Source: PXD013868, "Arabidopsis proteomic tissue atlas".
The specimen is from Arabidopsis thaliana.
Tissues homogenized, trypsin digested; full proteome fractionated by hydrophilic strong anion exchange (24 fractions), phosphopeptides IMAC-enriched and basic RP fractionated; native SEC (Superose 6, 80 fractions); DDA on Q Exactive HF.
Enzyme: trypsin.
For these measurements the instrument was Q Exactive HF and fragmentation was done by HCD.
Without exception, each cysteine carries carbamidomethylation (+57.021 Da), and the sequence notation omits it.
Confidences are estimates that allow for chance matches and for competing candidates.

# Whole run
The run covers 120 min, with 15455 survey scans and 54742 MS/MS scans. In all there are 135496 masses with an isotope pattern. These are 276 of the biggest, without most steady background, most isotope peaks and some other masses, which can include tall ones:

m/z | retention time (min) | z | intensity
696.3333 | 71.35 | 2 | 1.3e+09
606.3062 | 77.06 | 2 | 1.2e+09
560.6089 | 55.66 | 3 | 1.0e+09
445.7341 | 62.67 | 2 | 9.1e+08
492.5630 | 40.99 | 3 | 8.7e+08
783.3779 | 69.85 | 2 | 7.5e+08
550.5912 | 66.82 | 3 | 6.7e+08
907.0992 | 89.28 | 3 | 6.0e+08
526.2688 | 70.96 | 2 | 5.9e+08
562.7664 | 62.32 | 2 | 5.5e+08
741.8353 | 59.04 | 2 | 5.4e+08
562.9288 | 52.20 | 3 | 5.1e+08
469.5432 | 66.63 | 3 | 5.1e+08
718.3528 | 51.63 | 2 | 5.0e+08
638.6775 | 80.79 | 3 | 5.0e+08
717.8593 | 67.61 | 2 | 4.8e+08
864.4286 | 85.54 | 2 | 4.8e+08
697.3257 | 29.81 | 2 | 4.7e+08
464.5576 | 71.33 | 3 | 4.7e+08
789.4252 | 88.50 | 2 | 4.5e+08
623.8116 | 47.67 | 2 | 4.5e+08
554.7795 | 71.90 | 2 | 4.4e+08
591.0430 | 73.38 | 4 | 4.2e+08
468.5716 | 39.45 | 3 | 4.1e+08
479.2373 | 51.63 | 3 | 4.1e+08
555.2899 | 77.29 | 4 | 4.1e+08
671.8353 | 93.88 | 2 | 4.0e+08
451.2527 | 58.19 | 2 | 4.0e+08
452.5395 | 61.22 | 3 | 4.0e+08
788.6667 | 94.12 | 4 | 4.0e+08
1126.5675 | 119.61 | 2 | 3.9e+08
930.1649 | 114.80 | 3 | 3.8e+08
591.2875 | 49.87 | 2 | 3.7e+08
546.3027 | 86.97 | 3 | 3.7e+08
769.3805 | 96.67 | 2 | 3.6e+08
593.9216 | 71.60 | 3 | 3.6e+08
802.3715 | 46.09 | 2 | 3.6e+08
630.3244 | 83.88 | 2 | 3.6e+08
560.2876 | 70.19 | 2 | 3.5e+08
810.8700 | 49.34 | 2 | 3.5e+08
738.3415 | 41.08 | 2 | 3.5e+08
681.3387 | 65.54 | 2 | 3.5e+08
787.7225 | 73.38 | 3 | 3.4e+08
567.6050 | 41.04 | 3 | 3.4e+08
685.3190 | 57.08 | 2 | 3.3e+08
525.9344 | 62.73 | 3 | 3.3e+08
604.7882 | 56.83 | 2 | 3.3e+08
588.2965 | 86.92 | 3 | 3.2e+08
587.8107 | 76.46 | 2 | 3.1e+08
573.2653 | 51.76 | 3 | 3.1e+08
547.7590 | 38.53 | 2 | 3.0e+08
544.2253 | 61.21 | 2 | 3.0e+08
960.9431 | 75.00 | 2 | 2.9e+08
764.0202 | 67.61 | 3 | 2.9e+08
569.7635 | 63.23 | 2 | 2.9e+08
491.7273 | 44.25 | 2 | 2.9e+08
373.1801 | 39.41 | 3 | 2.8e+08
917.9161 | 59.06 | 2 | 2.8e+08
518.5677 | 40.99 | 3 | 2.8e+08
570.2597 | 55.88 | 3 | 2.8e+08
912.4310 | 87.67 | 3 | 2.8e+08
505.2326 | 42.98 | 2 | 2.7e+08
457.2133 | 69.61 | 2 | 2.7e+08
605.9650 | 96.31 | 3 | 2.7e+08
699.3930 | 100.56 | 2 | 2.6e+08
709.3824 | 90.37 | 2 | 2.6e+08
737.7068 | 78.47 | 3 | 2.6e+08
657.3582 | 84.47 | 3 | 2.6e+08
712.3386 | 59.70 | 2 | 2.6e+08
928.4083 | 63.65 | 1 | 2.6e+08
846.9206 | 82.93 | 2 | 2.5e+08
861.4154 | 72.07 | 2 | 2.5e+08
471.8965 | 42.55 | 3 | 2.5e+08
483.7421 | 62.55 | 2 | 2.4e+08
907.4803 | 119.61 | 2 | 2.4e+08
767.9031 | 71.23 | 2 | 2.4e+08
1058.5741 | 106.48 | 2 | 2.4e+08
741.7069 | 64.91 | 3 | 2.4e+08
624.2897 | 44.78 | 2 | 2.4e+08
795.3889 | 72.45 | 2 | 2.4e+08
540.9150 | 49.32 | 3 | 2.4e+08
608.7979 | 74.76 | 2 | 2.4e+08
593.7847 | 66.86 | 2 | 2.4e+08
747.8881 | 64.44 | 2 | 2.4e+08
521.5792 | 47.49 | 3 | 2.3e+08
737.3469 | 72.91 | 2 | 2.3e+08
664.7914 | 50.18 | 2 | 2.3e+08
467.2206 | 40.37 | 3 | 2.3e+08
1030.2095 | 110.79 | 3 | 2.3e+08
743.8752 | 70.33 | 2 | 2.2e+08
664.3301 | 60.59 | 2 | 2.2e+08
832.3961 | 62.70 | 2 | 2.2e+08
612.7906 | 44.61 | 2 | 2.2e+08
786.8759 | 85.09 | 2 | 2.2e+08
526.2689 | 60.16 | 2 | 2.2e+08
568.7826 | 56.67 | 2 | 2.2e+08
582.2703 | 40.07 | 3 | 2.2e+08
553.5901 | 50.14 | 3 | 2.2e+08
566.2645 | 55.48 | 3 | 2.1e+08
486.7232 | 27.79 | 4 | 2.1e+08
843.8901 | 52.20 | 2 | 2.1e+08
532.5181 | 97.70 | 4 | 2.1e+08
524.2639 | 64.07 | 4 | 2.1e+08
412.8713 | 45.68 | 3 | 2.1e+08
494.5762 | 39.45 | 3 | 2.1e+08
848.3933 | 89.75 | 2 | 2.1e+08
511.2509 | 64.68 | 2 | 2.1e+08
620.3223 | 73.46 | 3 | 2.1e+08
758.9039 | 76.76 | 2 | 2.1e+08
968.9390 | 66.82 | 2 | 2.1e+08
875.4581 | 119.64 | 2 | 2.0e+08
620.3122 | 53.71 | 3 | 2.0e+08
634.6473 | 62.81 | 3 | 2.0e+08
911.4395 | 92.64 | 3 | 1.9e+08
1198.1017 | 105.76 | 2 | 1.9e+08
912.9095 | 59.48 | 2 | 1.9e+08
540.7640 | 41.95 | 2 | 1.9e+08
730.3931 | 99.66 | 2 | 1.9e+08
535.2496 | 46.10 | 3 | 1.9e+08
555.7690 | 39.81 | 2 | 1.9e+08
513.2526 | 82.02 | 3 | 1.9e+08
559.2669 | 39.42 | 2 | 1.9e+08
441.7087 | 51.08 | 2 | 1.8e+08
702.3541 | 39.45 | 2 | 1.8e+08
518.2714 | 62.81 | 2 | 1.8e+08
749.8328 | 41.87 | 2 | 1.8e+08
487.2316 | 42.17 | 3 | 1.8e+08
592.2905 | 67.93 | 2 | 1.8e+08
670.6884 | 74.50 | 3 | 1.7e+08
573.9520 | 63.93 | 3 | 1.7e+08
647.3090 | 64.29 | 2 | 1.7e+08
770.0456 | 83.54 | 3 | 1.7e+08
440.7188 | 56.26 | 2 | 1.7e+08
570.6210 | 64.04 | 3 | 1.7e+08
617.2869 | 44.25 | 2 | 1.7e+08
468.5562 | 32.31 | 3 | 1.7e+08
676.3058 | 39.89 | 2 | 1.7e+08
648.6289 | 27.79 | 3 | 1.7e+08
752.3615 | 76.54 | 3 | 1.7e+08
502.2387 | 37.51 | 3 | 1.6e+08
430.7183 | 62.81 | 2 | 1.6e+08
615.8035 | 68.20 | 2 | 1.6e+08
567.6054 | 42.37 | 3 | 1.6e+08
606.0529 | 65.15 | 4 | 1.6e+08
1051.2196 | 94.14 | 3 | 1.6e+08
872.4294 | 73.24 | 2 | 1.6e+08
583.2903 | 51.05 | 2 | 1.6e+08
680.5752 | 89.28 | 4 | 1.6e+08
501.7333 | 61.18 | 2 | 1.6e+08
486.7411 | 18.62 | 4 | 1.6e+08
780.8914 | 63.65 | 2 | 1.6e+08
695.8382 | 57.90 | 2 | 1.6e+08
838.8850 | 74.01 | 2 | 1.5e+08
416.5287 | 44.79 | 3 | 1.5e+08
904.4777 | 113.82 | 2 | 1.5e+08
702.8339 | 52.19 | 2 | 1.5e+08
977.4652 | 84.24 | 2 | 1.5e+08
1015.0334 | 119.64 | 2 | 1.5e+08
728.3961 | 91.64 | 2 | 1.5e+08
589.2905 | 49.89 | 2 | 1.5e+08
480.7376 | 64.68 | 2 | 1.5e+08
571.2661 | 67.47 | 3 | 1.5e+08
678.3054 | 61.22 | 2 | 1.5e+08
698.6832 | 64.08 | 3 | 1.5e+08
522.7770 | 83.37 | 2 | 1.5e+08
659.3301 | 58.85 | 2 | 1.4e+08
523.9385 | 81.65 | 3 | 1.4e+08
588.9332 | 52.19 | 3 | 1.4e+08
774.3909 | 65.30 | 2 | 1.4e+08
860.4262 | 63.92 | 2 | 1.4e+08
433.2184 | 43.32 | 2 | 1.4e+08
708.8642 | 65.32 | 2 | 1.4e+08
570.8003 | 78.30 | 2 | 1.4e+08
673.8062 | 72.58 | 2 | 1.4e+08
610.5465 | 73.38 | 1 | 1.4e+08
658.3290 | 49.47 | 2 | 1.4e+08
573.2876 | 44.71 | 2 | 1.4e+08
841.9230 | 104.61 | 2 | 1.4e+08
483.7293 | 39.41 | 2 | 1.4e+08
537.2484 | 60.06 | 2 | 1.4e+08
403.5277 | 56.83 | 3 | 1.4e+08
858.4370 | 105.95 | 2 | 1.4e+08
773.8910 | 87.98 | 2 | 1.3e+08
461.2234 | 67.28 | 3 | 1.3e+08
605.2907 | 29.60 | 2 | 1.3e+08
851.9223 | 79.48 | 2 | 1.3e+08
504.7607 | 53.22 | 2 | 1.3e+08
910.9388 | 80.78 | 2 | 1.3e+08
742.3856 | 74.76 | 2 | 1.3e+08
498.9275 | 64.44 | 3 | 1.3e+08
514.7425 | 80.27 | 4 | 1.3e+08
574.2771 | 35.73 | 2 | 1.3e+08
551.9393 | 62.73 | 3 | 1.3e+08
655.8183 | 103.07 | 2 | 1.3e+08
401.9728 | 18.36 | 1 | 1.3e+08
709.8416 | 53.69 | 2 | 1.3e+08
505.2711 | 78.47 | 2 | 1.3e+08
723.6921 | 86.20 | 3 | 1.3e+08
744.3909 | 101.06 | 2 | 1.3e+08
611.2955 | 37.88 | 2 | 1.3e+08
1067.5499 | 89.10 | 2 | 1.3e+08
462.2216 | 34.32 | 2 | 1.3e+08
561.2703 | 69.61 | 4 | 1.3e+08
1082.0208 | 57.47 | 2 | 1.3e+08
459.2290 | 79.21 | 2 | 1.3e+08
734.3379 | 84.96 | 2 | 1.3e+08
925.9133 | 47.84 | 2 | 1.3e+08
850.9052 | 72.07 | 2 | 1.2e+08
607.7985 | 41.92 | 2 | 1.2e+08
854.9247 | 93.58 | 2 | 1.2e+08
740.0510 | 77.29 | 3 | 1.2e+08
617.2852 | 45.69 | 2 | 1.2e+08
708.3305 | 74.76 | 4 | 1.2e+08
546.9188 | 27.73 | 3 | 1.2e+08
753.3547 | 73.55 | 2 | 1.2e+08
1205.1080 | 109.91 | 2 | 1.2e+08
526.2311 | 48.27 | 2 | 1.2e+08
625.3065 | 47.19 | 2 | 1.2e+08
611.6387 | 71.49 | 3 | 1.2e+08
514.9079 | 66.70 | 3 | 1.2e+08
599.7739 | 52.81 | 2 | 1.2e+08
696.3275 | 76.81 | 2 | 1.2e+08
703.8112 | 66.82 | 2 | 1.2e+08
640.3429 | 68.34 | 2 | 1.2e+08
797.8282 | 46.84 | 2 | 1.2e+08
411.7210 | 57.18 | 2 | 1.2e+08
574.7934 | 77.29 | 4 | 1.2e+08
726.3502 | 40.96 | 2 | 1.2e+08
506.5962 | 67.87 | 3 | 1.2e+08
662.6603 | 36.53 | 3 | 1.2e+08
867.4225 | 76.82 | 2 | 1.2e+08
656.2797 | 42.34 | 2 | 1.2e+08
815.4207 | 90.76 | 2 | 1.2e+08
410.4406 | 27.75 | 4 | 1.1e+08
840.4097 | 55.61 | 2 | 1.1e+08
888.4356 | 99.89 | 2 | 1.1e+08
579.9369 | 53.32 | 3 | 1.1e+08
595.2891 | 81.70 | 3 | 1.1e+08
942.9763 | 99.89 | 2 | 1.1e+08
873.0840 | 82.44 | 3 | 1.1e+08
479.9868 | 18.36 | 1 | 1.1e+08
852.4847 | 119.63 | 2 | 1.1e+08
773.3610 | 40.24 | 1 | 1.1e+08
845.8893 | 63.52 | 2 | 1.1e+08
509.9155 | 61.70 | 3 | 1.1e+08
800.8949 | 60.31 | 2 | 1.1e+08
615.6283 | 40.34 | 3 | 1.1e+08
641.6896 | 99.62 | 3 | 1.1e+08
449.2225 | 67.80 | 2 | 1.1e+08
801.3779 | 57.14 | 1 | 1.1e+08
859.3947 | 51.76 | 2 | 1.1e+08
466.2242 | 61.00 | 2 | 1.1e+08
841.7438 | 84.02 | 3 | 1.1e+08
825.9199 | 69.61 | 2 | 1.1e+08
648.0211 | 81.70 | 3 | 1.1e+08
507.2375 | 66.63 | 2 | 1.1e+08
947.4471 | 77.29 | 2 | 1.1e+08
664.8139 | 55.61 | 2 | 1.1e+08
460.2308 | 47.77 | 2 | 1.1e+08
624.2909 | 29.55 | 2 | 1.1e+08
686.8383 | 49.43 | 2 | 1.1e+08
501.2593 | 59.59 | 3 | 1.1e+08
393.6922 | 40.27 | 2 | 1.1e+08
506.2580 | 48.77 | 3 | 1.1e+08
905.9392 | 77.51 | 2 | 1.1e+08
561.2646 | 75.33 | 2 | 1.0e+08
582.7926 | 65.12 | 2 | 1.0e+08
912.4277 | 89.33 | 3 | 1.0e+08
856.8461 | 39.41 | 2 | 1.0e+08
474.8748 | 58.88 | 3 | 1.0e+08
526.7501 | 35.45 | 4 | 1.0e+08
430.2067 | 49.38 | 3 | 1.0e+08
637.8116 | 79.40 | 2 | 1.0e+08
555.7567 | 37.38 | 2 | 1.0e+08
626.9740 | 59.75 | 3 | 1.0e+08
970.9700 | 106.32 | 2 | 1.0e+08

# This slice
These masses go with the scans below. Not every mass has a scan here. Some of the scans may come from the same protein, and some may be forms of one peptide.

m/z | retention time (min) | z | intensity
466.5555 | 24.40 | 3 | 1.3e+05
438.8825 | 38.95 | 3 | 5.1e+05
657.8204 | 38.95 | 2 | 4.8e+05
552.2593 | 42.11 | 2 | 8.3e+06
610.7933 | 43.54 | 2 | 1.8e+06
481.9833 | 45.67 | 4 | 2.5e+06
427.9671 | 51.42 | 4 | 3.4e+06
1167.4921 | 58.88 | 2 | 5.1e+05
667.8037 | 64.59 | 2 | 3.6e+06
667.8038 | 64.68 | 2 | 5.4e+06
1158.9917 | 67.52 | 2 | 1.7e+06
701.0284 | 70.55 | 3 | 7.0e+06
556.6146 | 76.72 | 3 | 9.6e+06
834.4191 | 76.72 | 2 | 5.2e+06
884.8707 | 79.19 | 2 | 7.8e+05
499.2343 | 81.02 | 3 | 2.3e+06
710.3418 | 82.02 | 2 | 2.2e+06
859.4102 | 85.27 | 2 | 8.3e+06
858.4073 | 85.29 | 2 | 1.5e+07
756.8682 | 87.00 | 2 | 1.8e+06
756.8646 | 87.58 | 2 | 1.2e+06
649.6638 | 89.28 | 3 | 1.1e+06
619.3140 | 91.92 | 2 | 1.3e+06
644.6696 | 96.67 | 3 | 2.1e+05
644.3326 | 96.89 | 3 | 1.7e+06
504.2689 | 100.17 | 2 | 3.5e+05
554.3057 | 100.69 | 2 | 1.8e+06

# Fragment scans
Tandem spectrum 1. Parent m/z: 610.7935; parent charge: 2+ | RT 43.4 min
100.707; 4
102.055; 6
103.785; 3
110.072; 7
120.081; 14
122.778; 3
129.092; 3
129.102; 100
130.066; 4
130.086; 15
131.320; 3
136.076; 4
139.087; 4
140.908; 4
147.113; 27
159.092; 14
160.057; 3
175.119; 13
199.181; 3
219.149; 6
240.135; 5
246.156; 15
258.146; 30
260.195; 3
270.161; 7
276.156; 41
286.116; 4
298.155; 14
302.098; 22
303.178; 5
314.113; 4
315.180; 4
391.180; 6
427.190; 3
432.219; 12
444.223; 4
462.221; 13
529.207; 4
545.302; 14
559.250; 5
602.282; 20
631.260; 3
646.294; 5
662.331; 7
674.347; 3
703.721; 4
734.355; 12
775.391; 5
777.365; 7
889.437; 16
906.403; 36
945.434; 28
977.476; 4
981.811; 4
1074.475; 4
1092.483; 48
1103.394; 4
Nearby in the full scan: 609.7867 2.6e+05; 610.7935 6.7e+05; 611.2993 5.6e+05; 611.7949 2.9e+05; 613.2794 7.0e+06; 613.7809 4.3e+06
Marked peaks:
y1 +K: 147.113
y2 +E: 276.156
y3 +D: 391.180
y4 +A: 462.221
y6 +SI: 662.331
y7 +D: 777.365
y8 +E: 906.403
y9 +W: 1092.483
b2 +KW: 315.180
b3 +E: 444.223
b4 +D: 559.250
b5 +S: 646.294
b8 +IAD: 945.434
b9 +E: 1074.475
y1-H2O: 129.102
y1-NH3: 130.086
y2-H2O: 258.146
b2-NH3: 298.155
b3-NH3: 427.190
prec-NH3²⁺: 602.282
E immonium: 102.055
W immonium: 159.092
Top candidate: KWEDSIADEK
Assignment confidence: 0.99
Source protein: MLO-like protein 1 (MLO1, O49621)

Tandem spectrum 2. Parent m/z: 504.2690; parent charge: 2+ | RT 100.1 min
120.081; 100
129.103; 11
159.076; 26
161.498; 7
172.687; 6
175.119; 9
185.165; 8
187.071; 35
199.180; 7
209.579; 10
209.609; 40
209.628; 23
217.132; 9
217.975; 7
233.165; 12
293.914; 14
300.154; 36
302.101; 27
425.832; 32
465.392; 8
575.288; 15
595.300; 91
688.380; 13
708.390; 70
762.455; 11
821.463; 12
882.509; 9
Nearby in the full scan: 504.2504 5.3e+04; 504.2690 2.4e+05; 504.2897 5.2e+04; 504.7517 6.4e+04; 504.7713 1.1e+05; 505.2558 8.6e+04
Marked peaks:
y1 +R: 175.119
y4 +SWF: 595.300
y5 +I: 708.390
y6 +L: 821.463
b2 +DA: 187.071
b3 +L: 300.154
a2: 159.076
F immonium: 120.081
Top candidate: DALISWFR
Assignment confidence: 0.98
Source protein: RNA demethylase ALKBH10B (ALKBH10B, Q9ZT92)

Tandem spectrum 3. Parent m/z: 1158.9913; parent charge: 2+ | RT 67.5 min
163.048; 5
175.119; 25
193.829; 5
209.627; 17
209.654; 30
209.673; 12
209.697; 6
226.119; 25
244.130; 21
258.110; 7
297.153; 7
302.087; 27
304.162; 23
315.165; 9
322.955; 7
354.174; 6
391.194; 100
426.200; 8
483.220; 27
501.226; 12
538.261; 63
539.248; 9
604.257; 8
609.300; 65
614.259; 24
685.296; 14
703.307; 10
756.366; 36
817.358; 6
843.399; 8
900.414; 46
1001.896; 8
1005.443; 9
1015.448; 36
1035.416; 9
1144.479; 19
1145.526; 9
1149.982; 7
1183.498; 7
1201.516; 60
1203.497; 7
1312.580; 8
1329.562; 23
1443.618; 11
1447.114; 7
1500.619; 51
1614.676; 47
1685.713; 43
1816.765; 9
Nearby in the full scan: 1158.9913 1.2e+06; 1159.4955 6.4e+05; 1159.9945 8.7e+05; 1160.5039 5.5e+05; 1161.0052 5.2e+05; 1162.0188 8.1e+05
Marked peaks:
y1 +R: 175.119
y2 +E: 304.162
y3 +S: 391.194
y4 +F: 538.261
y5 +A: 609.300
y6 +F: 756.366
y7 +S: 843.399
y8 +G: 900.414
y9 +D: 1015.448
y10 +E: 1144.479
y11 +G: 1201.516
y12 +Q: 1329.562
y13 +N: 1443.618
y14 +G: 1500.619
y15 +N: 1614.676
y16 +A: 1685.713
y17 +M: 1816.765
y19²⁺ +GE: 1001.896
b3 +GSV: 244.130
b4 +A: 315.165
b6 +GE: 501.226
b8 +MA: 703.307
b9 +N: 817.358
y11-H2O: 1183.498
b3-H2O: 226.119
b4-H2O: 297.153
b5-H2O: 354.174
b6-H2O: 483.220
b7-H2O: 614.259
b8-H2O: 685.296
prec-H2O²⁺: 1149.982
internal AGE: 258.110
Top candidate: GSVAGEMANGNQGEDGSFAFSER
Assignment confidence: 0.99
Source protein: Paired amphipathic helix protein Sin3-like 6 (SNL6, Q9XIK6)

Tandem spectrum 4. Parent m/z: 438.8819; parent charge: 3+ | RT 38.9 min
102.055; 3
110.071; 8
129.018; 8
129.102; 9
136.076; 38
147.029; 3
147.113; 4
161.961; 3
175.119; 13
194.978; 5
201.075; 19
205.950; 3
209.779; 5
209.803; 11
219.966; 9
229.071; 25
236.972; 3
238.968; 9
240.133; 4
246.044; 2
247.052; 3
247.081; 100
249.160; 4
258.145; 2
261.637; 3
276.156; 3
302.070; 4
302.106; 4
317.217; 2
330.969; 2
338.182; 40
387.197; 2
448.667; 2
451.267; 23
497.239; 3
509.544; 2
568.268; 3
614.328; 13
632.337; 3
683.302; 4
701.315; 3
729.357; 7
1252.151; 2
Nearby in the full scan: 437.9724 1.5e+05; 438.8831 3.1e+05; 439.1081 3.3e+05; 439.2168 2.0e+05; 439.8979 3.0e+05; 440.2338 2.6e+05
Marked peaks:
y1 +R: 175.119
y2 +Y: 338.182
y3 +I: 451.267
y4 +Y: 614.328
y5 +D: 729.357
b2 +EK: 258.145
b6: 701.315
b2-H2O: 240.133
b4-H2O: 497.239
b5-H2O: 568.268
b6-H2O: 683.302
a1: 102.055
Y immonium: 136.076
Top candidate: EKQEADYIYR
Assignment confidence: 0.99
Source protein: hypothetical protein (AT9943_LOCUS15764, A0A7G2EXT7)

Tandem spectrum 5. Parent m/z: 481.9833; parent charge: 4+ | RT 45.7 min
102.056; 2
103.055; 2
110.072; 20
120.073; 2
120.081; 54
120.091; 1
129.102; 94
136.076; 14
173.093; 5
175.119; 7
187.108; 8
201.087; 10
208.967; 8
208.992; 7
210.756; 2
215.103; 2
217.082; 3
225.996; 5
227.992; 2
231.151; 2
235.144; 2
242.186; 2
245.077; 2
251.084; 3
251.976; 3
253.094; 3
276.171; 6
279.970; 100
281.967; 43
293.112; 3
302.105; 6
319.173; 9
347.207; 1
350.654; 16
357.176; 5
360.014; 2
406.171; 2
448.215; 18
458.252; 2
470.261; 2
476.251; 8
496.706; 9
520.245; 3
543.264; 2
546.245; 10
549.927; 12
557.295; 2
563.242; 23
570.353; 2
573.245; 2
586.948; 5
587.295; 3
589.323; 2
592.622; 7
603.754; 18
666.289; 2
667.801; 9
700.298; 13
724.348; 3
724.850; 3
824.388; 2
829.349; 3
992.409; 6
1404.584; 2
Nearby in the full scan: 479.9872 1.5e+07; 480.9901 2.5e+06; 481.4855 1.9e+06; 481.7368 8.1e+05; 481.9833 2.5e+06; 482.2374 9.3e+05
Marked peaks:
y1 +R: 175.119
y3 +SG: 319.173
y4 +E: 448.215
y5 +D: 563.242
y6 +H: 700.298
y6²⁺: 350.654
y7 +E: 829.349
y8 +Y: 992.409
y8²⁺: 496.706
y9²⁺ +V: 546.245
y10²⁺ +D: 603.754
y11²⁺ +K: 667.801
y12²⁺ +I: 724.348
y14²⁺ +AE: 824.388
y14³⁺: 549.927
y15³⁺ +K: 592.622
b2 +FK: 276.171
b3 +A: 347.207
b4 +E: 476.251
y7-H2O²⁺: 406.171
internal AE-CO: 173.093
internal DV-CO: 187.108
internal AE: 201.087
internal DV: 215.103
internal ES: 217.082
internal IK: 242.186
internal DE: 245.077
internal HD: 253.094
internal YE: 293.112
E immonium: 102.056
H immonium: 110.072
F immonium: 120.081
Y immonium: 136.076
y12²⁺ M+1: 724.850
Top candidate: FKAEIKDVYEHDESGR isolated at M+2
Assignment confidence: 0.90
Source protein: Heat shock protein HSP20/alpha crystallin family (MNJ7.18, Q9FGJ8)

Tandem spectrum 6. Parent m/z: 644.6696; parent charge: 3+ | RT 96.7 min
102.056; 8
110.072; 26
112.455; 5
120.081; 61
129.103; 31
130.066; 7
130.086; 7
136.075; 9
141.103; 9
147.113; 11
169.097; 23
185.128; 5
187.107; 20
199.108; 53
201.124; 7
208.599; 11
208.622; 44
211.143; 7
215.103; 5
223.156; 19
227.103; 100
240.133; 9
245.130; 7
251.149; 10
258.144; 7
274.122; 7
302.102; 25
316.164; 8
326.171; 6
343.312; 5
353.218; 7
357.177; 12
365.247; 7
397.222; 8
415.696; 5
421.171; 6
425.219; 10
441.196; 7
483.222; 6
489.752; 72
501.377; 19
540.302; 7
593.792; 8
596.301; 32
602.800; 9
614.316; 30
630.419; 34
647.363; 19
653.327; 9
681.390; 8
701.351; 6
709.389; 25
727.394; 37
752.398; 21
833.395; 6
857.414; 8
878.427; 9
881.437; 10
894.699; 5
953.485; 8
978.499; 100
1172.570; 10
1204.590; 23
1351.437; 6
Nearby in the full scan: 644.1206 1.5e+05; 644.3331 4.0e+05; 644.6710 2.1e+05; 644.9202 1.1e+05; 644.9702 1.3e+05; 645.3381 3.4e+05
Marked peaks:
y1 +K: 147.113
y3 +FM: 425.219
y5 +DL: 653.327
y6 +V: 752.398
y7 +E: 881.437
y8 +P: 978.499
y8²⁺: 489.752
y10 +PE: 1204.590
y10²⁺: 602.800
b2 +EK: 258.144
b6: 614.316
b7 +L: 727.394
b9 +PE: 953.485
y1-H2O: 129.103
y1-NH3: 130.086
y10-H2O²⁺: 593.792
b2-H2O: 240.133
b5-H2O: 483.222
b6-H2O: 596.301
b7-H2O: 709.389
a1: 102.056
internal VD-CO: 187.107
internal PE-CO: 199.108
internal LP: 211.143
internal VD: 215.103
internal PE: 227.103
internal PEV: 326.171
internal DAGI: 357.177
internal PEVD: 441.196
internal PEVDLF: 701.351
F immonium: 120.081
Top candidate: EKDAGILPEPEVDLFMK isolated at M+1
Assignment confidence: 0.99
Source protein: ABC transporter G family member 29 (ABCG29, Q94A18)

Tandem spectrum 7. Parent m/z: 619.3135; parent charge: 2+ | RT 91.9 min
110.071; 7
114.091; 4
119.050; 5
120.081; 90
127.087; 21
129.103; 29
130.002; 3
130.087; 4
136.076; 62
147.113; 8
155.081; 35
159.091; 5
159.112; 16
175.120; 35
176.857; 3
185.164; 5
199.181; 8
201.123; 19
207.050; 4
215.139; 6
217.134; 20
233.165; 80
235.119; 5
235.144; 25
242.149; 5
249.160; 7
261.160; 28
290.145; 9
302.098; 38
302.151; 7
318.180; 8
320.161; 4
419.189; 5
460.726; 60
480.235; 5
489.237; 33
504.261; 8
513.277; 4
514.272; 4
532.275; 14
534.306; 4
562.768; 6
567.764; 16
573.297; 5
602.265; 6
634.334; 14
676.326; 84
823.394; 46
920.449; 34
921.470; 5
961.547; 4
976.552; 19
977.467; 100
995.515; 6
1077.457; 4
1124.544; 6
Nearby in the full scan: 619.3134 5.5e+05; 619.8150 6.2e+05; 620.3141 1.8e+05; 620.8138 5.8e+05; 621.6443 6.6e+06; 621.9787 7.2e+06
Marked peaks:
y1 +R: 175.120
y2 +D: 290.145
y3 +E: 419.189
y4 +L: 532.275
y6 +GS: 676.326
y7 +F: 823.394
y8 +P: 920.449
y8²⁺: 460.726
y9 +G: 977.467
y9²⁺: 489.237
y10 +F: 1124.544
y10²⁺: 562.768
b2 +LF: 261.160
b3 +G: 318.180
y9-H2O²⁺: 480.235
a2: 233.165
internal GP-CO: 127.087
internal GP: 155.081
internal SL: 201.123
internal FGP: 302.151
F immonium: 120.081
Top candidate: LFGPFGSLEDR
Assignment confidence: 0.99
Source protein: Glycosyl transferase family 1 domain-containing protein (At3g15940, A0A654F7L8)

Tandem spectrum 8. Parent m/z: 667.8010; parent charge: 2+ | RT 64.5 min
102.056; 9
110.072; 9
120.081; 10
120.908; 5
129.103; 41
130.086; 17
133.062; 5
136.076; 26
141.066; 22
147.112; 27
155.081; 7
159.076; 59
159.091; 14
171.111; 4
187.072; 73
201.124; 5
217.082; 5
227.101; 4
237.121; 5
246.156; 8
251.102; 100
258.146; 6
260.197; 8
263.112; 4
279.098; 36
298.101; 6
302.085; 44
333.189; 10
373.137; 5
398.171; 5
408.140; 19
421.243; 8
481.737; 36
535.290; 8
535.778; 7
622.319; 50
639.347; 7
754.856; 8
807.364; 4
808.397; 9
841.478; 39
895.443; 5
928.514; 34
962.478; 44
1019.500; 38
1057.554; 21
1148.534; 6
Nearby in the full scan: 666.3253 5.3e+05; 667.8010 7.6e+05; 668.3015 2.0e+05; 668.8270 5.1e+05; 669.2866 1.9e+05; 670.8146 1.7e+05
Marked peaks:
y1 +K: 147.112
y2 +W: 333.189
y4 +TT: 535.290
y5 +S: 622.319
y6 +W: 808.397
y8 +PG: 962.478
y8²⁺: 481.737
y9 +G: 1019.500
y10 +E: 1148.534
b2 +GE: 187.072
b4 +EG: 373.137
y1-H2O: 129.103
y1-NH3: 130.086
b3-H2O: 298.101
a2: 159.076
internal GP: 155.081
E immonium: 102.056
W immonium: 159.091
Top candidate: GEEGPGWSTTWK
Assignment confidence: 0.99
Source protein: Alpha-L-fucosidase 2 (FUC95A, Q8L7W8)
Likely interfering peptide: DYESPNADAILK/2 at m/z 668.32, with y2 260.197, b2 279.098, b3 408.140, y8 841.478, y9 928.514, y10 1057.554

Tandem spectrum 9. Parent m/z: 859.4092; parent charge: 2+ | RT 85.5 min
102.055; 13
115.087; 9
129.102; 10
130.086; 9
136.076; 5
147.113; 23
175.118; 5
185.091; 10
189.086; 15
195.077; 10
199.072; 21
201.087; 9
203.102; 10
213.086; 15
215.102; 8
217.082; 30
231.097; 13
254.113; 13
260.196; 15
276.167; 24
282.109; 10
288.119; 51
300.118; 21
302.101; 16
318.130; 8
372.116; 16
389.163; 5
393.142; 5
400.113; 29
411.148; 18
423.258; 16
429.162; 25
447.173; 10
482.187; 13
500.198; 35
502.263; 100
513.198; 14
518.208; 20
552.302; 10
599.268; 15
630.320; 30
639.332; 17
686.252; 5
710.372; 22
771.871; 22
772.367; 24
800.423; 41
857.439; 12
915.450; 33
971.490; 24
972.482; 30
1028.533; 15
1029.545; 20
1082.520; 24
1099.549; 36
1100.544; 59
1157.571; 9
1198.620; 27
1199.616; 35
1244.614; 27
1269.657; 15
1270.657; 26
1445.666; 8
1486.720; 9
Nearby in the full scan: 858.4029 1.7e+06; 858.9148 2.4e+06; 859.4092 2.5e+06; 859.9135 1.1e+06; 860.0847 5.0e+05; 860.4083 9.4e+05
Marked peaks:
y1 +K: 147.113
y2 +L: 260.196
y3 +Y: 423.258
y4 +E: 552.302
y5 +S: 639.332
y6 +A: 710.372
y7 +F: 857.439
y8 +N: 971.490
y9 +Q: 1099.549
y10 +V: 1198.620
y11 +A: 1269.657
b2 +ET: 231.097
b3 +S: 318.130
b4 +E: 447.173
b5 +A: 518.208
y1-H2O: 129.102
y1-NH3: 130.086
y9-NH3: 1082.520
b2-H2O: 213.086
b3-H2O: 300.118
b4-H2O: 429.162
b5-H2O: 500.198
b6-H2O: 599.268
a1: 102.055
a2: 203.102
internal SEA: 288.119
Y immonium: 136.076
y9 M+1: 1100.544
y10 M+1: 1199.616
y11 M+1: 1270.657
Top candidate: ETSEAVQNFASEYLK isolated at M+2
Assignment confidence: 0.99
Source protein: hypothetical protein (AT9943_LOCUS15764, A0A7G2EXT7)

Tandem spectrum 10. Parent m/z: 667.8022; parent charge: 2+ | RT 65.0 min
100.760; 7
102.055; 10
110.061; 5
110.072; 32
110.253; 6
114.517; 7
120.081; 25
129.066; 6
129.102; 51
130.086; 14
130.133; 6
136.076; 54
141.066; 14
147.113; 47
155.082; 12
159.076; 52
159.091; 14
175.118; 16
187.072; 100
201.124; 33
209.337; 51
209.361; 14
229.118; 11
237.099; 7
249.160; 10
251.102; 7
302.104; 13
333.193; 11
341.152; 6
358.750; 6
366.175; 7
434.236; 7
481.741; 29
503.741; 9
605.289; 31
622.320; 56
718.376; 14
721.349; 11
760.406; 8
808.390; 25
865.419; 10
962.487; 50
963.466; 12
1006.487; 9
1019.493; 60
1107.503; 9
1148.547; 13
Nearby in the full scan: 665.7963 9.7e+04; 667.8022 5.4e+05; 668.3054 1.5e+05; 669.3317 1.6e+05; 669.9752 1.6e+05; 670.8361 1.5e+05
The same precursor as scan 8. Recurring here: that scan's b2, y1, y2, y5, y6, y8²⁺, y9 and y10.
Marked peaks:
y1 +K: 147.113
y2 +W: 333.193
y3 +T: 434.236
y5 +ST: 622.320
y6 +W: 808.390
y7 +G: 865.419
y8²⁺ +P: 481.741
y9 +G: 1019.493
y10 +E: 1148.547
b2 +GE: 187.072
y1-H2O: 129.102
y1-NH3: 130.086
y5-NH3: 605.289
a2: 159.076
internal GP: 155.082
E immonium: 102.055
W immonium: 159.091
Top candidate: GEEGPGWSTTWK
Assignment confidence: 0.99
Source protein: Alpha-L-fucosidase 2 (FUC95A, Q8L7W8)

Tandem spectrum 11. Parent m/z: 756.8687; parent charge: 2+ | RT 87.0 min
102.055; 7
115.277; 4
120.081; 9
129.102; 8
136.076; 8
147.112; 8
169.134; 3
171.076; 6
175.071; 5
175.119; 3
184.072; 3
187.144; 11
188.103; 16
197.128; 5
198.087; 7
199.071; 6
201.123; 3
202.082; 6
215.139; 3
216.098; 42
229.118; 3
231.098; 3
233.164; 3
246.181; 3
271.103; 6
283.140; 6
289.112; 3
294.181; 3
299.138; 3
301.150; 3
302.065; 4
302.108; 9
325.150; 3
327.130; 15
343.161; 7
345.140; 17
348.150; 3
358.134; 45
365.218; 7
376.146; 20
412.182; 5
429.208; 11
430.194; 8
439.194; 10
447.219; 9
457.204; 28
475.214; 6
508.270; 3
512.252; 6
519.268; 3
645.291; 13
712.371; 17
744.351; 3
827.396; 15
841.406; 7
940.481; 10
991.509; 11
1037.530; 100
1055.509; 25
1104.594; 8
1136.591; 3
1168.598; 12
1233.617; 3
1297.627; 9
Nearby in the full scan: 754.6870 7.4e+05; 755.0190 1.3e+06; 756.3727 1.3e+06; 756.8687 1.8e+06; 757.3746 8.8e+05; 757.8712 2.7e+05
Marked peaks:
y1 +K: 147.112
y3 +FA: 365.218
y4 +M(+15.99): 512.252
y6 +SL: 712.371
y7 +D: 827.396
y8 +L: 940.481
y9 +D: 1055.509
y10 +I: 1168.598
y11 +E: 1297.627
b2 +NT: 216.098
b3 +E: 345.140
y1-H2O: 129.102
y2-NH3: 201.123
y9-CH4SO: 991.509
y10-CH4SO: 1104.594
b2-H2O: 198.087
b2-NH3: 199.071
b3-H2O: 327.130
a2: 188.103
E immonium: 102.055
F immonium: 120.081
Top candidate: NTEIDLDSLM(+15.99)FAK
Assignment confidence: 0.99
Source protein: hypothetical protein (AT9943_LOCUS15764, A0A7G2EXT7)

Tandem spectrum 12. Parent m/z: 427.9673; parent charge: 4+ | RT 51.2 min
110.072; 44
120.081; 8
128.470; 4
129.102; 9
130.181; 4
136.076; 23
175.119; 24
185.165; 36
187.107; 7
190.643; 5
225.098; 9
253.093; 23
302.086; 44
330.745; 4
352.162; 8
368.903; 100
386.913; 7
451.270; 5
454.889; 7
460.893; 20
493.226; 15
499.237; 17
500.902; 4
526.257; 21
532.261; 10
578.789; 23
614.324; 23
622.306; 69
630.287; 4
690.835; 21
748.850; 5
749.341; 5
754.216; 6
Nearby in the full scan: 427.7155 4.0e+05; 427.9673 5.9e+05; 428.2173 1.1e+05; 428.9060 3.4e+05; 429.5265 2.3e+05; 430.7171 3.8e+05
Marked peaks:
y1 +R: 175.119
y3 +YI: 451.270
y4 +Y: 614.324
y9²⁺: 578.789
y10²⁺ +S: 622.306
y11²⁺ +H: 690.835
y11³⁺: 460.893
y12³⁺ +D: 499.237
y13³⁺ +V: 532.261
a2: 185.165
internal HS: 225.098
internal DH: 253.093
internal VDH: 352.162
H immonium: 110.072
Y immonium: 136.076
Top candidate: LVDHSGDRVDYYIR isolated at M+1
Assignment confidence: 0.99
Source protein: hypothetical protein (AT9943_LOCUS8378, A0A7G2EGY2)

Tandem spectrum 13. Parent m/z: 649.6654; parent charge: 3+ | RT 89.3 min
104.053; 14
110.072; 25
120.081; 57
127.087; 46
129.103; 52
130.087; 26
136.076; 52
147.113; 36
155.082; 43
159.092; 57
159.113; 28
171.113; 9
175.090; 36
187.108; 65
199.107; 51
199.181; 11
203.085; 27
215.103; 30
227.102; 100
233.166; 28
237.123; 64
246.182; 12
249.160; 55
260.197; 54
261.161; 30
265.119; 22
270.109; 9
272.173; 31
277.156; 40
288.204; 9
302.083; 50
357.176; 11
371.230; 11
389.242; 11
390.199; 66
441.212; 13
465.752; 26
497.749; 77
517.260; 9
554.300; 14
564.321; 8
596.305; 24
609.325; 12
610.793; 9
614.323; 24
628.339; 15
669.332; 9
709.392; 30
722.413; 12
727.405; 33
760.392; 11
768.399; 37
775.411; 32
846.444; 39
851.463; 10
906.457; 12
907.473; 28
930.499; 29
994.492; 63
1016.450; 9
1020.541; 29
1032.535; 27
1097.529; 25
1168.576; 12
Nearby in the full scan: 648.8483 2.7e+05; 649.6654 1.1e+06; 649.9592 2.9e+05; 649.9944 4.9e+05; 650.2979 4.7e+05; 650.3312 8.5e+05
Marked peaks:
y1 +K: 147.113
y3 +FM(+15.99): 441.212
y4 +L: 554.300
y5 +D: 669.332
y6 +V: 768.399
y8 +PE: 994.492
y8²⁺: 497.749
y10²⁺ +PE: 610.793
b6: 614.323
b7 +L: 727.405
y1-H2O: 129.103
y1-NH3: 130.087
y8-CH4SO: 930.499
y8-CH4SO²⁺: 465.752
b6-H2O: 596.305
b7-H2O: 709.392
b10-H2O: 1032.535
b10-NH3²⁺: 517.260
internal DAGI: 357.176
M immonium: 104.053
F immonium: 120.081
Top candidate: EKDAGILPEPEVDLFM(+15.99)K
Assignment confidence: 0.99
Source protein: ABC transporter G family member 29 (ABCG29, Q94A18)

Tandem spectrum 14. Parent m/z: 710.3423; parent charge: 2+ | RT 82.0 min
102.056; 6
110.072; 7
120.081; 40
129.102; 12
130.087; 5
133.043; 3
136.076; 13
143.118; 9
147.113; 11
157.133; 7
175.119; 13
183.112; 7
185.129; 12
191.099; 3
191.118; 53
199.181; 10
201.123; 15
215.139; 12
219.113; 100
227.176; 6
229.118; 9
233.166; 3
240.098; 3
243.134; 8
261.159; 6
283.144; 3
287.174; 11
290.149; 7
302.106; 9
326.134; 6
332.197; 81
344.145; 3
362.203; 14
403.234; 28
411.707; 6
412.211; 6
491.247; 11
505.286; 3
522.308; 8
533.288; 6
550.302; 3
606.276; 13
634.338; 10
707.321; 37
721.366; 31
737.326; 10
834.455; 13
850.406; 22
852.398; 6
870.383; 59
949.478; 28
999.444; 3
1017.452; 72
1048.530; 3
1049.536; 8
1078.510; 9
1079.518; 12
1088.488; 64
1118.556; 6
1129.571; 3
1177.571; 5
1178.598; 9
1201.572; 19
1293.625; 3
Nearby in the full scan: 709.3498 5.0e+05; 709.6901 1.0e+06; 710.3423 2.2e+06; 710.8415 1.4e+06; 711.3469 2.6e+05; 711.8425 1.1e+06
Marked peaks:
y1 +K: 147.113
y3 +NT: 362.203
y4 +E: 491.247
y5 +D: 606.276
y6 +T: 707.321
y7 +Y: 870.383
y8 +F: 1017.452
y9 +A: 1088.488
y10 +L: 1201.572
b2 +AF: 219.113
b3 +L: 332.197
b4 +A: 403.234
b5 +F: 550.302
y1-H2O: 129.102
y1-NH3: 130.087
y8-H2O: 999.444
a2: 191.118
a5: 522.308
internal LA-CO: 157.133
internal LA: 185.129
internal FL-CO: 233.166
internal FL: 261.159
E immonium: 102.056
F immonium: 120.081
Y immonium: 136.076
Top candidate: AFLAFYTDENTK
Assignment confidence: 0.99
Source protein: G patch domain-containing protein TGH (TGH, Q8GXN9)
Likely interfering peptide: AVEGHDQLVEVDLSTNMIR/3 at m/z 709.36, with y1 175.119, y4 533.288, y5 634.338, y6 721.366, y7 834.455, b8 850.406, b9 949.478, b10 1078.510

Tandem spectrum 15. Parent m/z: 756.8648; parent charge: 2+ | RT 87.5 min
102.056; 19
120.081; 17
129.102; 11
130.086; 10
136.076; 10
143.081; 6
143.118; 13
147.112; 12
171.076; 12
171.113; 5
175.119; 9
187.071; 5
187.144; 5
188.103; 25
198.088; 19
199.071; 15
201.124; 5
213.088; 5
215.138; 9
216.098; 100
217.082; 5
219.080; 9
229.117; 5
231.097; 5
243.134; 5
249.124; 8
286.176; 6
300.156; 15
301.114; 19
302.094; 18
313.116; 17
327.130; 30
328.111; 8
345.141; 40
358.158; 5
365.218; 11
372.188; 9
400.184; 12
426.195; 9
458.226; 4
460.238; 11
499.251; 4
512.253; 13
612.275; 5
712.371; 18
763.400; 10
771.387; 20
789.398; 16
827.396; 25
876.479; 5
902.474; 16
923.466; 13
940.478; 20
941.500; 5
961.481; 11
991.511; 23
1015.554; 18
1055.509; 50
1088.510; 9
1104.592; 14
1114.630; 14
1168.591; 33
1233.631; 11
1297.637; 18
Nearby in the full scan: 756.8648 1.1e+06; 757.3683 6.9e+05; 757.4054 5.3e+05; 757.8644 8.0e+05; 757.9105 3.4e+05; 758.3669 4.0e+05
Same precursor as scan 11. Recurring here: scan 11's y3, y4, y6, y7, y8, y9, y10 and y11.
Marked peaks:
y1 +K: 147.112
y3 +FA: 365.218
y4 +M(+15.99): 512.253
y6 +SL: 712.371
y7 +D: 827.396
y8 +L: 940.478
y9 +D: 1055.509
y10 +I: 1168.591
y11 +E: 1297.637
b2 +NT: 216.098
b3 +E: 345.141
b4 +I: 458.226
y1-H2O: 129.102
y1-NH3: 130.086
y2-NH3: 201.124
y7-CH4SO: 763.400
y8-CH4SO: 876.479
y9-CH4SO: 991.511
y10-CH4SO: 1104.592
y11-CH4SO: 1233.631
b2-H2O: 198.088
b2-NH3: 199.071
b3-H2O: 327.130
b3-NH3: 328.111
a2: 188.103
internal TE-H2O: 213.088
internal EI-CO: 215.138
internal ID: 229.117
internal TE: 231.097
internal EI: 243.134
internal EID: 358.158
E immonium: 102.056
F immonium: 120.081
Top candidate: NTEIDLDSLM(+15.99)FAK
Assignment confidence: 0.99
Source protein: hypothetical protein (AT9943_LOCUS15764, A0A7G2EXT7)
Likely interfering peptide: GENVVLIGELDVEK/2 at m/z 757.41, with b2 187.071, b3 301.114, b4 400.184, b5 499.251, y7 789.398, y10 1114.630

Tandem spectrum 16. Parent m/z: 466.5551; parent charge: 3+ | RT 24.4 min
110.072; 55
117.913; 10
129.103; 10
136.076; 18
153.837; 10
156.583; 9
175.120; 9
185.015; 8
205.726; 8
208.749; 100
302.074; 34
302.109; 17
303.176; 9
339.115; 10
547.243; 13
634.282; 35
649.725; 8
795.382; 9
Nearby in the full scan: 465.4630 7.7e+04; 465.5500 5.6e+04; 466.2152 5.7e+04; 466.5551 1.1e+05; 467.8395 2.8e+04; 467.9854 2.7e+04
Marked peaks:
y1 +R: 175.120
y2 +Q: 303.176
y4 +DE: 547.243
y5 +S: 634.282
Y immonium: 136.076
Top candidate: IKEETYSDEQR
Assignment confidence: 0.90
Source protein: Replication protein A 70 kDa DNA-binding subunit C (RPA1C, Q9FHJ6)

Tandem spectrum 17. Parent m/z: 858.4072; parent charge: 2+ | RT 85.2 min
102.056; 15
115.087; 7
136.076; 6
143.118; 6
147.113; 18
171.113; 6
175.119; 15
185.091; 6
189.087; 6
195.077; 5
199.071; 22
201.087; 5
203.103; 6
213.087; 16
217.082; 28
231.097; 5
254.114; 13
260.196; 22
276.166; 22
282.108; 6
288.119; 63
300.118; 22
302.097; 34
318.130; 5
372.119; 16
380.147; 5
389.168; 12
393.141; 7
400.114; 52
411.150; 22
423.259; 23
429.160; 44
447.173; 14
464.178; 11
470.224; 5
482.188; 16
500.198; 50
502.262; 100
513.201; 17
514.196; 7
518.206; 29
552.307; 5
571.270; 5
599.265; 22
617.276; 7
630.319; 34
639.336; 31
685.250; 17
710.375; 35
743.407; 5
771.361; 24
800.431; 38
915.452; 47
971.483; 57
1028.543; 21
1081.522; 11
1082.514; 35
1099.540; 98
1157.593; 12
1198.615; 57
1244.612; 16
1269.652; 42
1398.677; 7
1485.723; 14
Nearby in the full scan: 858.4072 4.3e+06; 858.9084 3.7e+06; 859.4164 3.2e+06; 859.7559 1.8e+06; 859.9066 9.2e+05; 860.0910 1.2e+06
Marked peaks:
y1 +K: 147.113
y2 +L: 260.196
y3 +Y: 423.259
y4 +E: 552.307
y5 +S: 639.336
y6 +A: 710.375
y8 +NF: 971.483
y9 +Q: 1099.540
y10 +V: 1198.615
y11 +A: 1269.652
y12 +E: 1398.677
y13 +S: 1485.723
b2 +ET: 231.097
b3 +S: 318.130
b4 +E: 447.173
b5 +A: 518.206
b6 +V: 617.276
y9-H2O: 1081.522
y9-NH3: 1082.514
b2-H2O: 213.087
b3-H2O: 300.118
b4-H2O: 429.160
b5-H2O: 500.198
b6-H2O: 599.265
a1: 102.056
a2: 203.103
internal AV-CO: 143.118
internal AV: 171.113
internal TS: 189.087
internal SE-H2O: 199.071
internal EA: 201.087
internal SE: 217.082
internal SEA: 288.119
internal SEY: 380.147
internal TSEA: 389.168
Y immonium: 136.076
Top candidate: ETSEAVQNFASEYLK
Assignment confidence: 0.99
Source protein: hypothetical protein (AT9943_LOCUS15764, A0A7G2EXT7)

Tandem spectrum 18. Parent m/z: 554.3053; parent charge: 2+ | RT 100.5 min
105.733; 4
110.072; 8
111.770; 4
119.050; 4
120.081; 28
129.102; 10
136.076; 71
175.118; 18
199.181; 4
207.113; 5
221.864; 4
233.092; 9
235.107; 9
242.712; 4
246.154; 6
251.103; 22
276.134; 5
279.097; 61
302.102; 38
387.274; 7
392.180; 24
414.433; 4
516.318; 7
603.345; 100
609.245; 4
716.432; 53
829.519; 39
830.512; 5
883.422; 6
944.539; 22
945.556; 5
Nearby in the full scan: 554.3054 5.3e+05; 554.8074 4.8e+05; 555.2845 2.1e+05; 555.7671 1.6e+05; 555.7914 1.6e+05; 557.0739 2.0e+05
Marked peaks:
y1 +R: 175.118
y3 +LV: 387.274
y4 +E: 516.318
y5 +S: 603.345
y6 +L: 716.432
y7 +L: 829.519
y8 +D: 944.539
b2 +YD: 279.097
b3 +L: 392.180
a2: 251.103
Y immonium: 136.076
Top candidate: YDLLSELVR
Assignment confidence: 0.99
Source protein: ABC transporter G family member 29 (ABCG29, Q94A18)

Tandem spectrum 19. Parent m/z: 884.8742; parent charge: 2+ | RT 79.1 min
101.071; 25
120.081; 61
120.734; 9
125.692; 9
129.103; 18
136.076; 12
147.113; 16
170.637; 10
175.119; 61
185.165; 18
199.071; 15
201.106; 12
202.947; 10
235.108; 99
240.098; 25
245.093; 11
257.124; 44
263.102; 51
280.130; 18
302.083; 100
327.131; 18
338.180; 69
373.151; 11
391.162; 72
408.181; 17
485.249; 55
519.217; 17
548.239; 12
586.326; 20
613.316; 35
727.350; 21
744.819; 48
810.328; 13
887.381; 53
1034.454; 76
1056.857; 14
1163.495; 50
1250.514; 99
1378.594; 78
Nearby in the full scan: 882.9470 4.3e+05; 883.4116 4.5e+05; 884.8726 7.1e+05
Marked peaks:
y1 +R: 175.119
y2 +Y: 338.180
y3 +F: 485.249
y4 +Q: 613.316
y5 +N: 727.350
y6 +C: 887.381
y7 +F: 1034.454
y8 +E: 1163.495
y9 +S: 1250.514
y10 +Q: 1378.594
b2 +N(+0.98)F: 263.102
b3 +Q: 391.162
b4 +Q: 519.217
y11-H2O²⁺: 744.819
b2-H2O: 245.093
b3-H2O: 373.151
a2: 235.108
internal QQ: 257.124
Q immonium: 101.071
F immonium: 120.081
Y immonium: 136.076
Top candidate: N(+0.98)FQQSEFCNQFYR
Assignment confidence: 0.98
Source protein: Protein EXPORTIN 1A (XPO1, Q9SMV6)

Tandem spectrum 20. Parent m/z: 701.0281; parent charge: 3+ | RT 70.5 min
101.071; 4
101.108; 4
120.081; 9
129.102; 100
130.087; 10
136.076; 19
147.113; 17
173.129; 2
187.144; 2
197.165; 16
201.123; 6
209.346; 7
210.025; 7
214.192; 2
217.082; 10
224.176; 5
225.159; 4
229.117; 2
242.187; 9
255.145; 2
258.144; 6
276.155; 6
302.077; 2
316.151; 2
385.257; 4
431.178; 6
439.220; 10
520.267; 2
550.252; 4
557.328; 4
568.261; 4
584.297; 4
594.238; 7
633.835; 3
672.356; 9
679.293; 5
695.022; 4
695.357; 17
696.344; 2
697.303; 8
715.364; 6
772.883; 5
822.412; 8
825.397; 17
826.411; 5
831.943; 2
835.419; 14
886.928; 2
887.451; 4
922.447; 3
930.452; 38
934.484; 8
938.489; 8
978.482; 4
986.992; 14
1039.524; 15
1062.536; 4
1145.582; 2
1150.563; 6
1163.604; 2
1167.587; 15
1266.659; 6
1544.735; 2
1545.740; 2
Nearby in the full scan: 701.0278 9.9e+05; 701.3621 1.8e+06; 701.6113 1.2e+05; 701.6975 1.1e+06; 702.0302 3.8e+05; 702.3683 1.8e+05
Marked peaks:
y1 +K: 147.113
y2 +E: 276.155
y3 +Y: 439.220
y4 +E: 568.261
y5 +E: 697.303
y6 +K: 825.397
y7 +I: 938.489
y8 +T: 1039.524
y8²⁺: 520.267
y9 +Q: 1167.587
y9²⁺: 584.297
y10 +V: 1266.659
y10²⁺: 633.835
y11²⁺ +Y: 715.364
y12 +D: 1544.735
y12²⁺: 772.883
y13²⁺ +V: 822.412
y14²⁺ +E: 886.928
y15²⁺ +S: 930.452
y16²⁺ +I: 986.992
b2 +KI: 242.187
b5 +SEV: 557.328
b6 +D: 672.356
b7 +Y: 835.419
b8 +V: 934.484
b9 +Q: 1062.536
b10 +T: 1163.604
b14²⁺: 831.943
y1-H2O: 129.102
y1-NH3: 130.087
y2-H2O: 258.144
y4-H2O: 550.252
y5-H2O: 679.293
y9-NH3: 1150.563
y16-NH3²⁺: 978.482
b2-H2O: 224.176
b2-NH3: 225.159
b10-H2O: 1145.582
a1: 101.108
a2: 214.192
prec-H2O³⁺: 695.022
prec-NH3³⁺: 695.357
internal IS-CO: 173.129
internal IS: 201.123
internal SE: 217.082
internal EV: 229.117
internal SEV: 316.151
internal SEVD: 431.178
Q immonium: 101.071
Y immonium: 136.076
y12 M+1: 1545.740
Top candidate: KISEVDYVQTIKEEYEK
Assignment confidence: 0.99
Source protein: 5-methyltetrahydropteroyltriglutamate--homocysteine methyltransferase 3, chloroplastic (MS3, Q0WNZ5)

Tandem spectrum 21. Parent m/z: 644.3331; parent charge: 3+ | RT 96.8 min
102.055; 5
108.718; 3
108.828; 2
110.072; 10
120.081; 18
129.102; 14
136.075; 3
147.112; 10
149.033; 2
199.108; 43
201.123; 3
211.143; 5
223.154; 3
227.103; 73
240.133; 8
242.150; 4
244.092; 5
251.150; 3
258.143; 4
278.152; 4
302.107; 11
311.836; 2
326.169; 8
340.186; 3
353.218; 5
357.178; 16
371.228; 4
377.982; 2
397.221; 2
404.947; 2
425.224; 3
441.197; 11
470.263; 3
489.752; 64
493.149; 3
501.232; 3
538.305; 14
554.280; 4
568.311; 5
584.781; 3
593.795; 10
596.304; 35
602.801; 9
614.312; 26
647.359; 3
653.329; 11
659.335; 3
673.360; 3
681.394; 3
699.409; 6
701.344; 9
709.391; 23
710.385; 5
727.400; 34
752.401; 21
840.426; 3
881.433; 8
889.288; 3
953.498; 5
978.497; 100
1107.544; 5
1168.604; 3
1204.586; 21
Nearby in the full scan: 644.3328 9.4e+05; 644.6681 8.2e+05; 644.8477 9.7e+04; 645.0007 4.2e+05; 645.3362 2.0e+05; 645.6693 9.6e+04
Against scan 13, the neutral mass is about 16.00 Da lighter. Recurring here: that scan's b6, b7 and y1. Shifted by that mass: scan 13's y3 to 425.224, y4 to 538.305, y5 to 653.329, y6 to 752.401, y8 to 978.497.
Marked peaks:
y1 +K: 147.112
y2 +M: 278.152
y3 +F: 425.224
y4 +L: 538.305
y5 +D: 653.329
y6 +V: 752.401
y7 +E: 881.433
y8 +P: 978.497
y8²⁺: 489.752
y9 +E: 1107.544
y9²⁺: 554.280
y10 +P: 1204.586
y10²⁺: 602.801
y11²⁺ +L: 659.335
b2 +EK: 258.143
b5 +DAG: 501.232
b6 +I: 614.312
b7 +L: 727.400
b9 +PE: 953.498
y1-H2O: 129.102
y10-H2O²⁺: 593.795
b2-H2O: 240.133
b6-H2O: 596.304
b7-H2O: 709.391
b7-NH3: 710.385
a1: 102.055
internal PE-CO: 199.108
internal LP: 211.143
internal PE: 227.103
internal AGI: 242.150
internal DAG: 244.092
internal PEV: 326.169
internal LPE: 340.186
internal DAGI: 357.178
internal PEVD: 441.197
F immonium: 120.081
Top candidate: EKDAGILPEPEVDLFMK
Assignment confidence: 0.99
Source protein: ABC transporter G family member 29 (ABCG29, Q94A18)

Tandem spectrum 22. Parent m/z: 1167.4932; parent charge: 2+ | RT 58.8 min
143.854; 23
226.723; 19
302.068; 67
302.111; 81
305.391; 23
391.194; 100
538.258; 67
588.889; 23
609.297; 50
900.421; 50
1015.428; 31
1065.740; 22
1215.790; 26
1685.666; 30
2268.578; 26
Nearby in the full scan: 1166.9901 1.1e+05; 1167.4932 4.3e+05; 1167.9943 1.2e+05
Marked peaks:
y3 +SER: 391.194
y4 +F: 538.258
y5 +A: 609.297
y8 +GSF: 900.421
y9 +D: 1015.428
Top candidate: GSVAGEM(+15.99)ANGNQGEDGSFAFSER isolated at M+1
Assignment confidence: 0.55
Source protein: Paired amphipathic helix protein Sin3-like 6 (SNL6, Q9XIK6), if the peptide is right

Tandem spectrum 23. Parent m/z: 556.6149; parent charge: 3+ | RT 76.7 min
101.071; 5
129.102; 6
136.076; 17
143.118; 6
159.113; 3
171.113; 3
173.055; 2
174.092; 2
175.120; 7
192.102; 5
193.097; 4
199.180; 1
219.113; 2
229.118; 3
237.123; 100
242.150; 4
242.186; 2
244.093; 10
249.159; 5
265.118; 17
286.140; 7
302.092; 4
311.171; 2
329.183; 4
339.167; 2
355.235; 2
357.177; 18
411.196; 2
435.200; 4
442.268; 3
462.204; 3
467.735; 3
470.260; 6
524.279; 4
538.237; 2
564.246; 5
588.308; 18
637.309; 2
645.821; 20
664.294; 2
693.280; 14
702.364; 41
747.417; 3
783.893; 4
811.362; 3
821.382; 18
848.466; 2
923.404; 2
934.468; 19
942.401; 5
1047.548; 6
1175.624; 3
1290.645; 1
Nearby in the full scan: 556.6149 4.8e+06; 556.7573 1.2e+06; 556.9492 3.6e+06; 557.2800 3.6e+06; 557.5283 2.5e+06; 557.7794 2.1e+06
Marked peaks:
y1 +R: 175.120
y3 +ME: 435.200
y4 +E: 564.246
y5 +E: 693.280
y6 +K: 821.382
y6²⁺: 411.196
y7 +L: 934.468
y7²⁺: 467.735
y8 +I: 1047.548
y8²⁺: 524.279
y10 +GA: 1175.624
y10²⁺: 588.308
y11 +D: 1290.645
y11²⁺: 645.821
y12²⁺ +L: 702.364
y13²⁺ +Y: 783.893
b2 +TY: 265.118
y11-NH3²⁺: 637.309
a2: 237.123
internal DG: 173.055
internal LD: 229.118
internal GAI: 242.150
internal LK: 242.186
internal DGA: 244.093
internal LDG: 286.140
internal GAIL: 355.235
internal LDGA: 357.177
Y immonium: 136.076
Top candidate: TYLDGAILKEEMER
Assignment confidence: 0.99
Source protein: hypothetical protein (AT9943_LOCUS15764, A0A7G2EXT7)

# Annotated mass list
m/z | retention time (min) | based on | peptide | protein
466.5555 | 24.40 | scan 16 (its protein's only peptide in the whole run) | IKEETYSDEQR | RPA1C (rests on one peptide)
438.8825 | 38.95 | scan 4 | EKQEADYIYR | hypothetical protein (A0A7G2EXT7)
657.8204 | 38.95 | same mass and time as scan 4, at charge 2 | EKQEADYIYR | hypothetical protein (A0A7G2EXT7)
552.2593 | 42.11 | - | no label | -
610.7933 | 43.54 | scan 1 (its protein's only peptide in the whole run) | KWEDSIADEK | MLO1 (rests on one peptide)
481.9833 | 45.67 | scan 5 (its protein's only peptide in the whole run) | FKAEIKDVYEHDESGR isolated at M+2 | MNJ7.18 (rests on one peptide)
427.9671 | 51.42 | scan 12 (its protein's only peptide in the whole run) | LVDHSGDRVDYYIR isolated at M+1 | hypothetical protein (A0A7G2EGY2) (rests on one peptide)
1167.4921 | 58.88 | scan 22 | GSVAGEM(+15.99)ANGNQGEDGSFAFSER isolated at M+1 (uncertain) | SNL6, if the peptide is right
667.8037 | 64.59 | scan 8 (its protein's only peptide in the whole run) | GEEGPGWSTTWK | FUC95A (rests on one peptide)
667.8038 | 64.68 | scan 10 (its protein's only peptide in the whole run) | GEEGPGWSTTWK | FUC95A (rests on one peptide)
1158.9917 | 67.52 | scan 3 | GSVAGEMANGNQGEDGSFAFSER | SNL6
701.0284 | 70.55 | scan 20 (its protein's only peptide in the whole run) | KISEVDYVQTIKEEYEK | MS3 (rests on one peptide)
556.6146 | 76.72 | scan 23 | TYLDGAILKEEMER | hypothetical protein (A0A7G2EXT7)
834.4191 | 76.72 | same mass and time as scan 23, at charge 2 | TYLDGAILKEEMER | hypothetical protein (A0A7G2EXT7)
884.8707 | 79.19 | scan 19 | N(+0.98)FQQSEFCNQFYR | XPO1
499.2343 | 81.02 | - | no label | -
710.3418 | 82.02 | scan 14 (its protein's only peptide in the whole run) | AFLAFYTDENTK | TGH (rests on one peptide)
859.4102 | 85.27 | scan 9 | ETSEAVQNFASEYLK isolated at M+2 | hypothetical protein (A0A7G2EXT7)
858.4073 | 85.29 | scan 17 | ETSEAVQNFASEYLK | hypothetical protein (A0A7G2EXT7)
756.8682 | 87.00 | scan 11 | NTEIDLDSLM(+15.99)FAK | hypothetical protein (A0A7G2EXT7)
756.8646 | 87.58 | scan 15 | NTEIDLDSLM(+15.99)FAK | hypothetical protein (A0A7G2EXT7)
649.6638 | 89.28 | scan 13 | EKDAGILPEPEVDLFM(+15.99)K | ABCG29
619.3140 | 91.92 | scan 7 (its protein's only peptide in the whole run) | LFGPFGSLEDR | Glycosyl transferase family 1 domain-containing protein (A0A654F7L8) (rests on one peptide)
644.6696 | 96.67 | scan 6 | EKDAGILPEPEVDLFMK isolated at M+1 | ABCG29
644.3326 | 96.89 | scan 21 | EKDAGILPEPEVDLFMK | ABCG29
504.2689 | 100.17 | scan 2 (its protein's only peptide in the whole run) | DALISWFR | ALKBH10B (rests on one peptide)
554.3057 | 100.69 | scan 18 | YDLLSELVR | ABCG29

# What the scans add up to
- Scans 4, 9, 11, 15, 17 and 23: 4 peptides of hypothetical protein (AT9943_LOCUS15764, A0A7G2EXT7). These scans cover residues 225-237, 247-256, 436-449 and 659-673 of its 1109 residues.
- Scans 6, 13, 18 and 21: 2 peptides of ABC transporter G family member 29 (ABCG29, Q94A18). These scans cover residues 255-263 and 265-281 of its 1416 residues.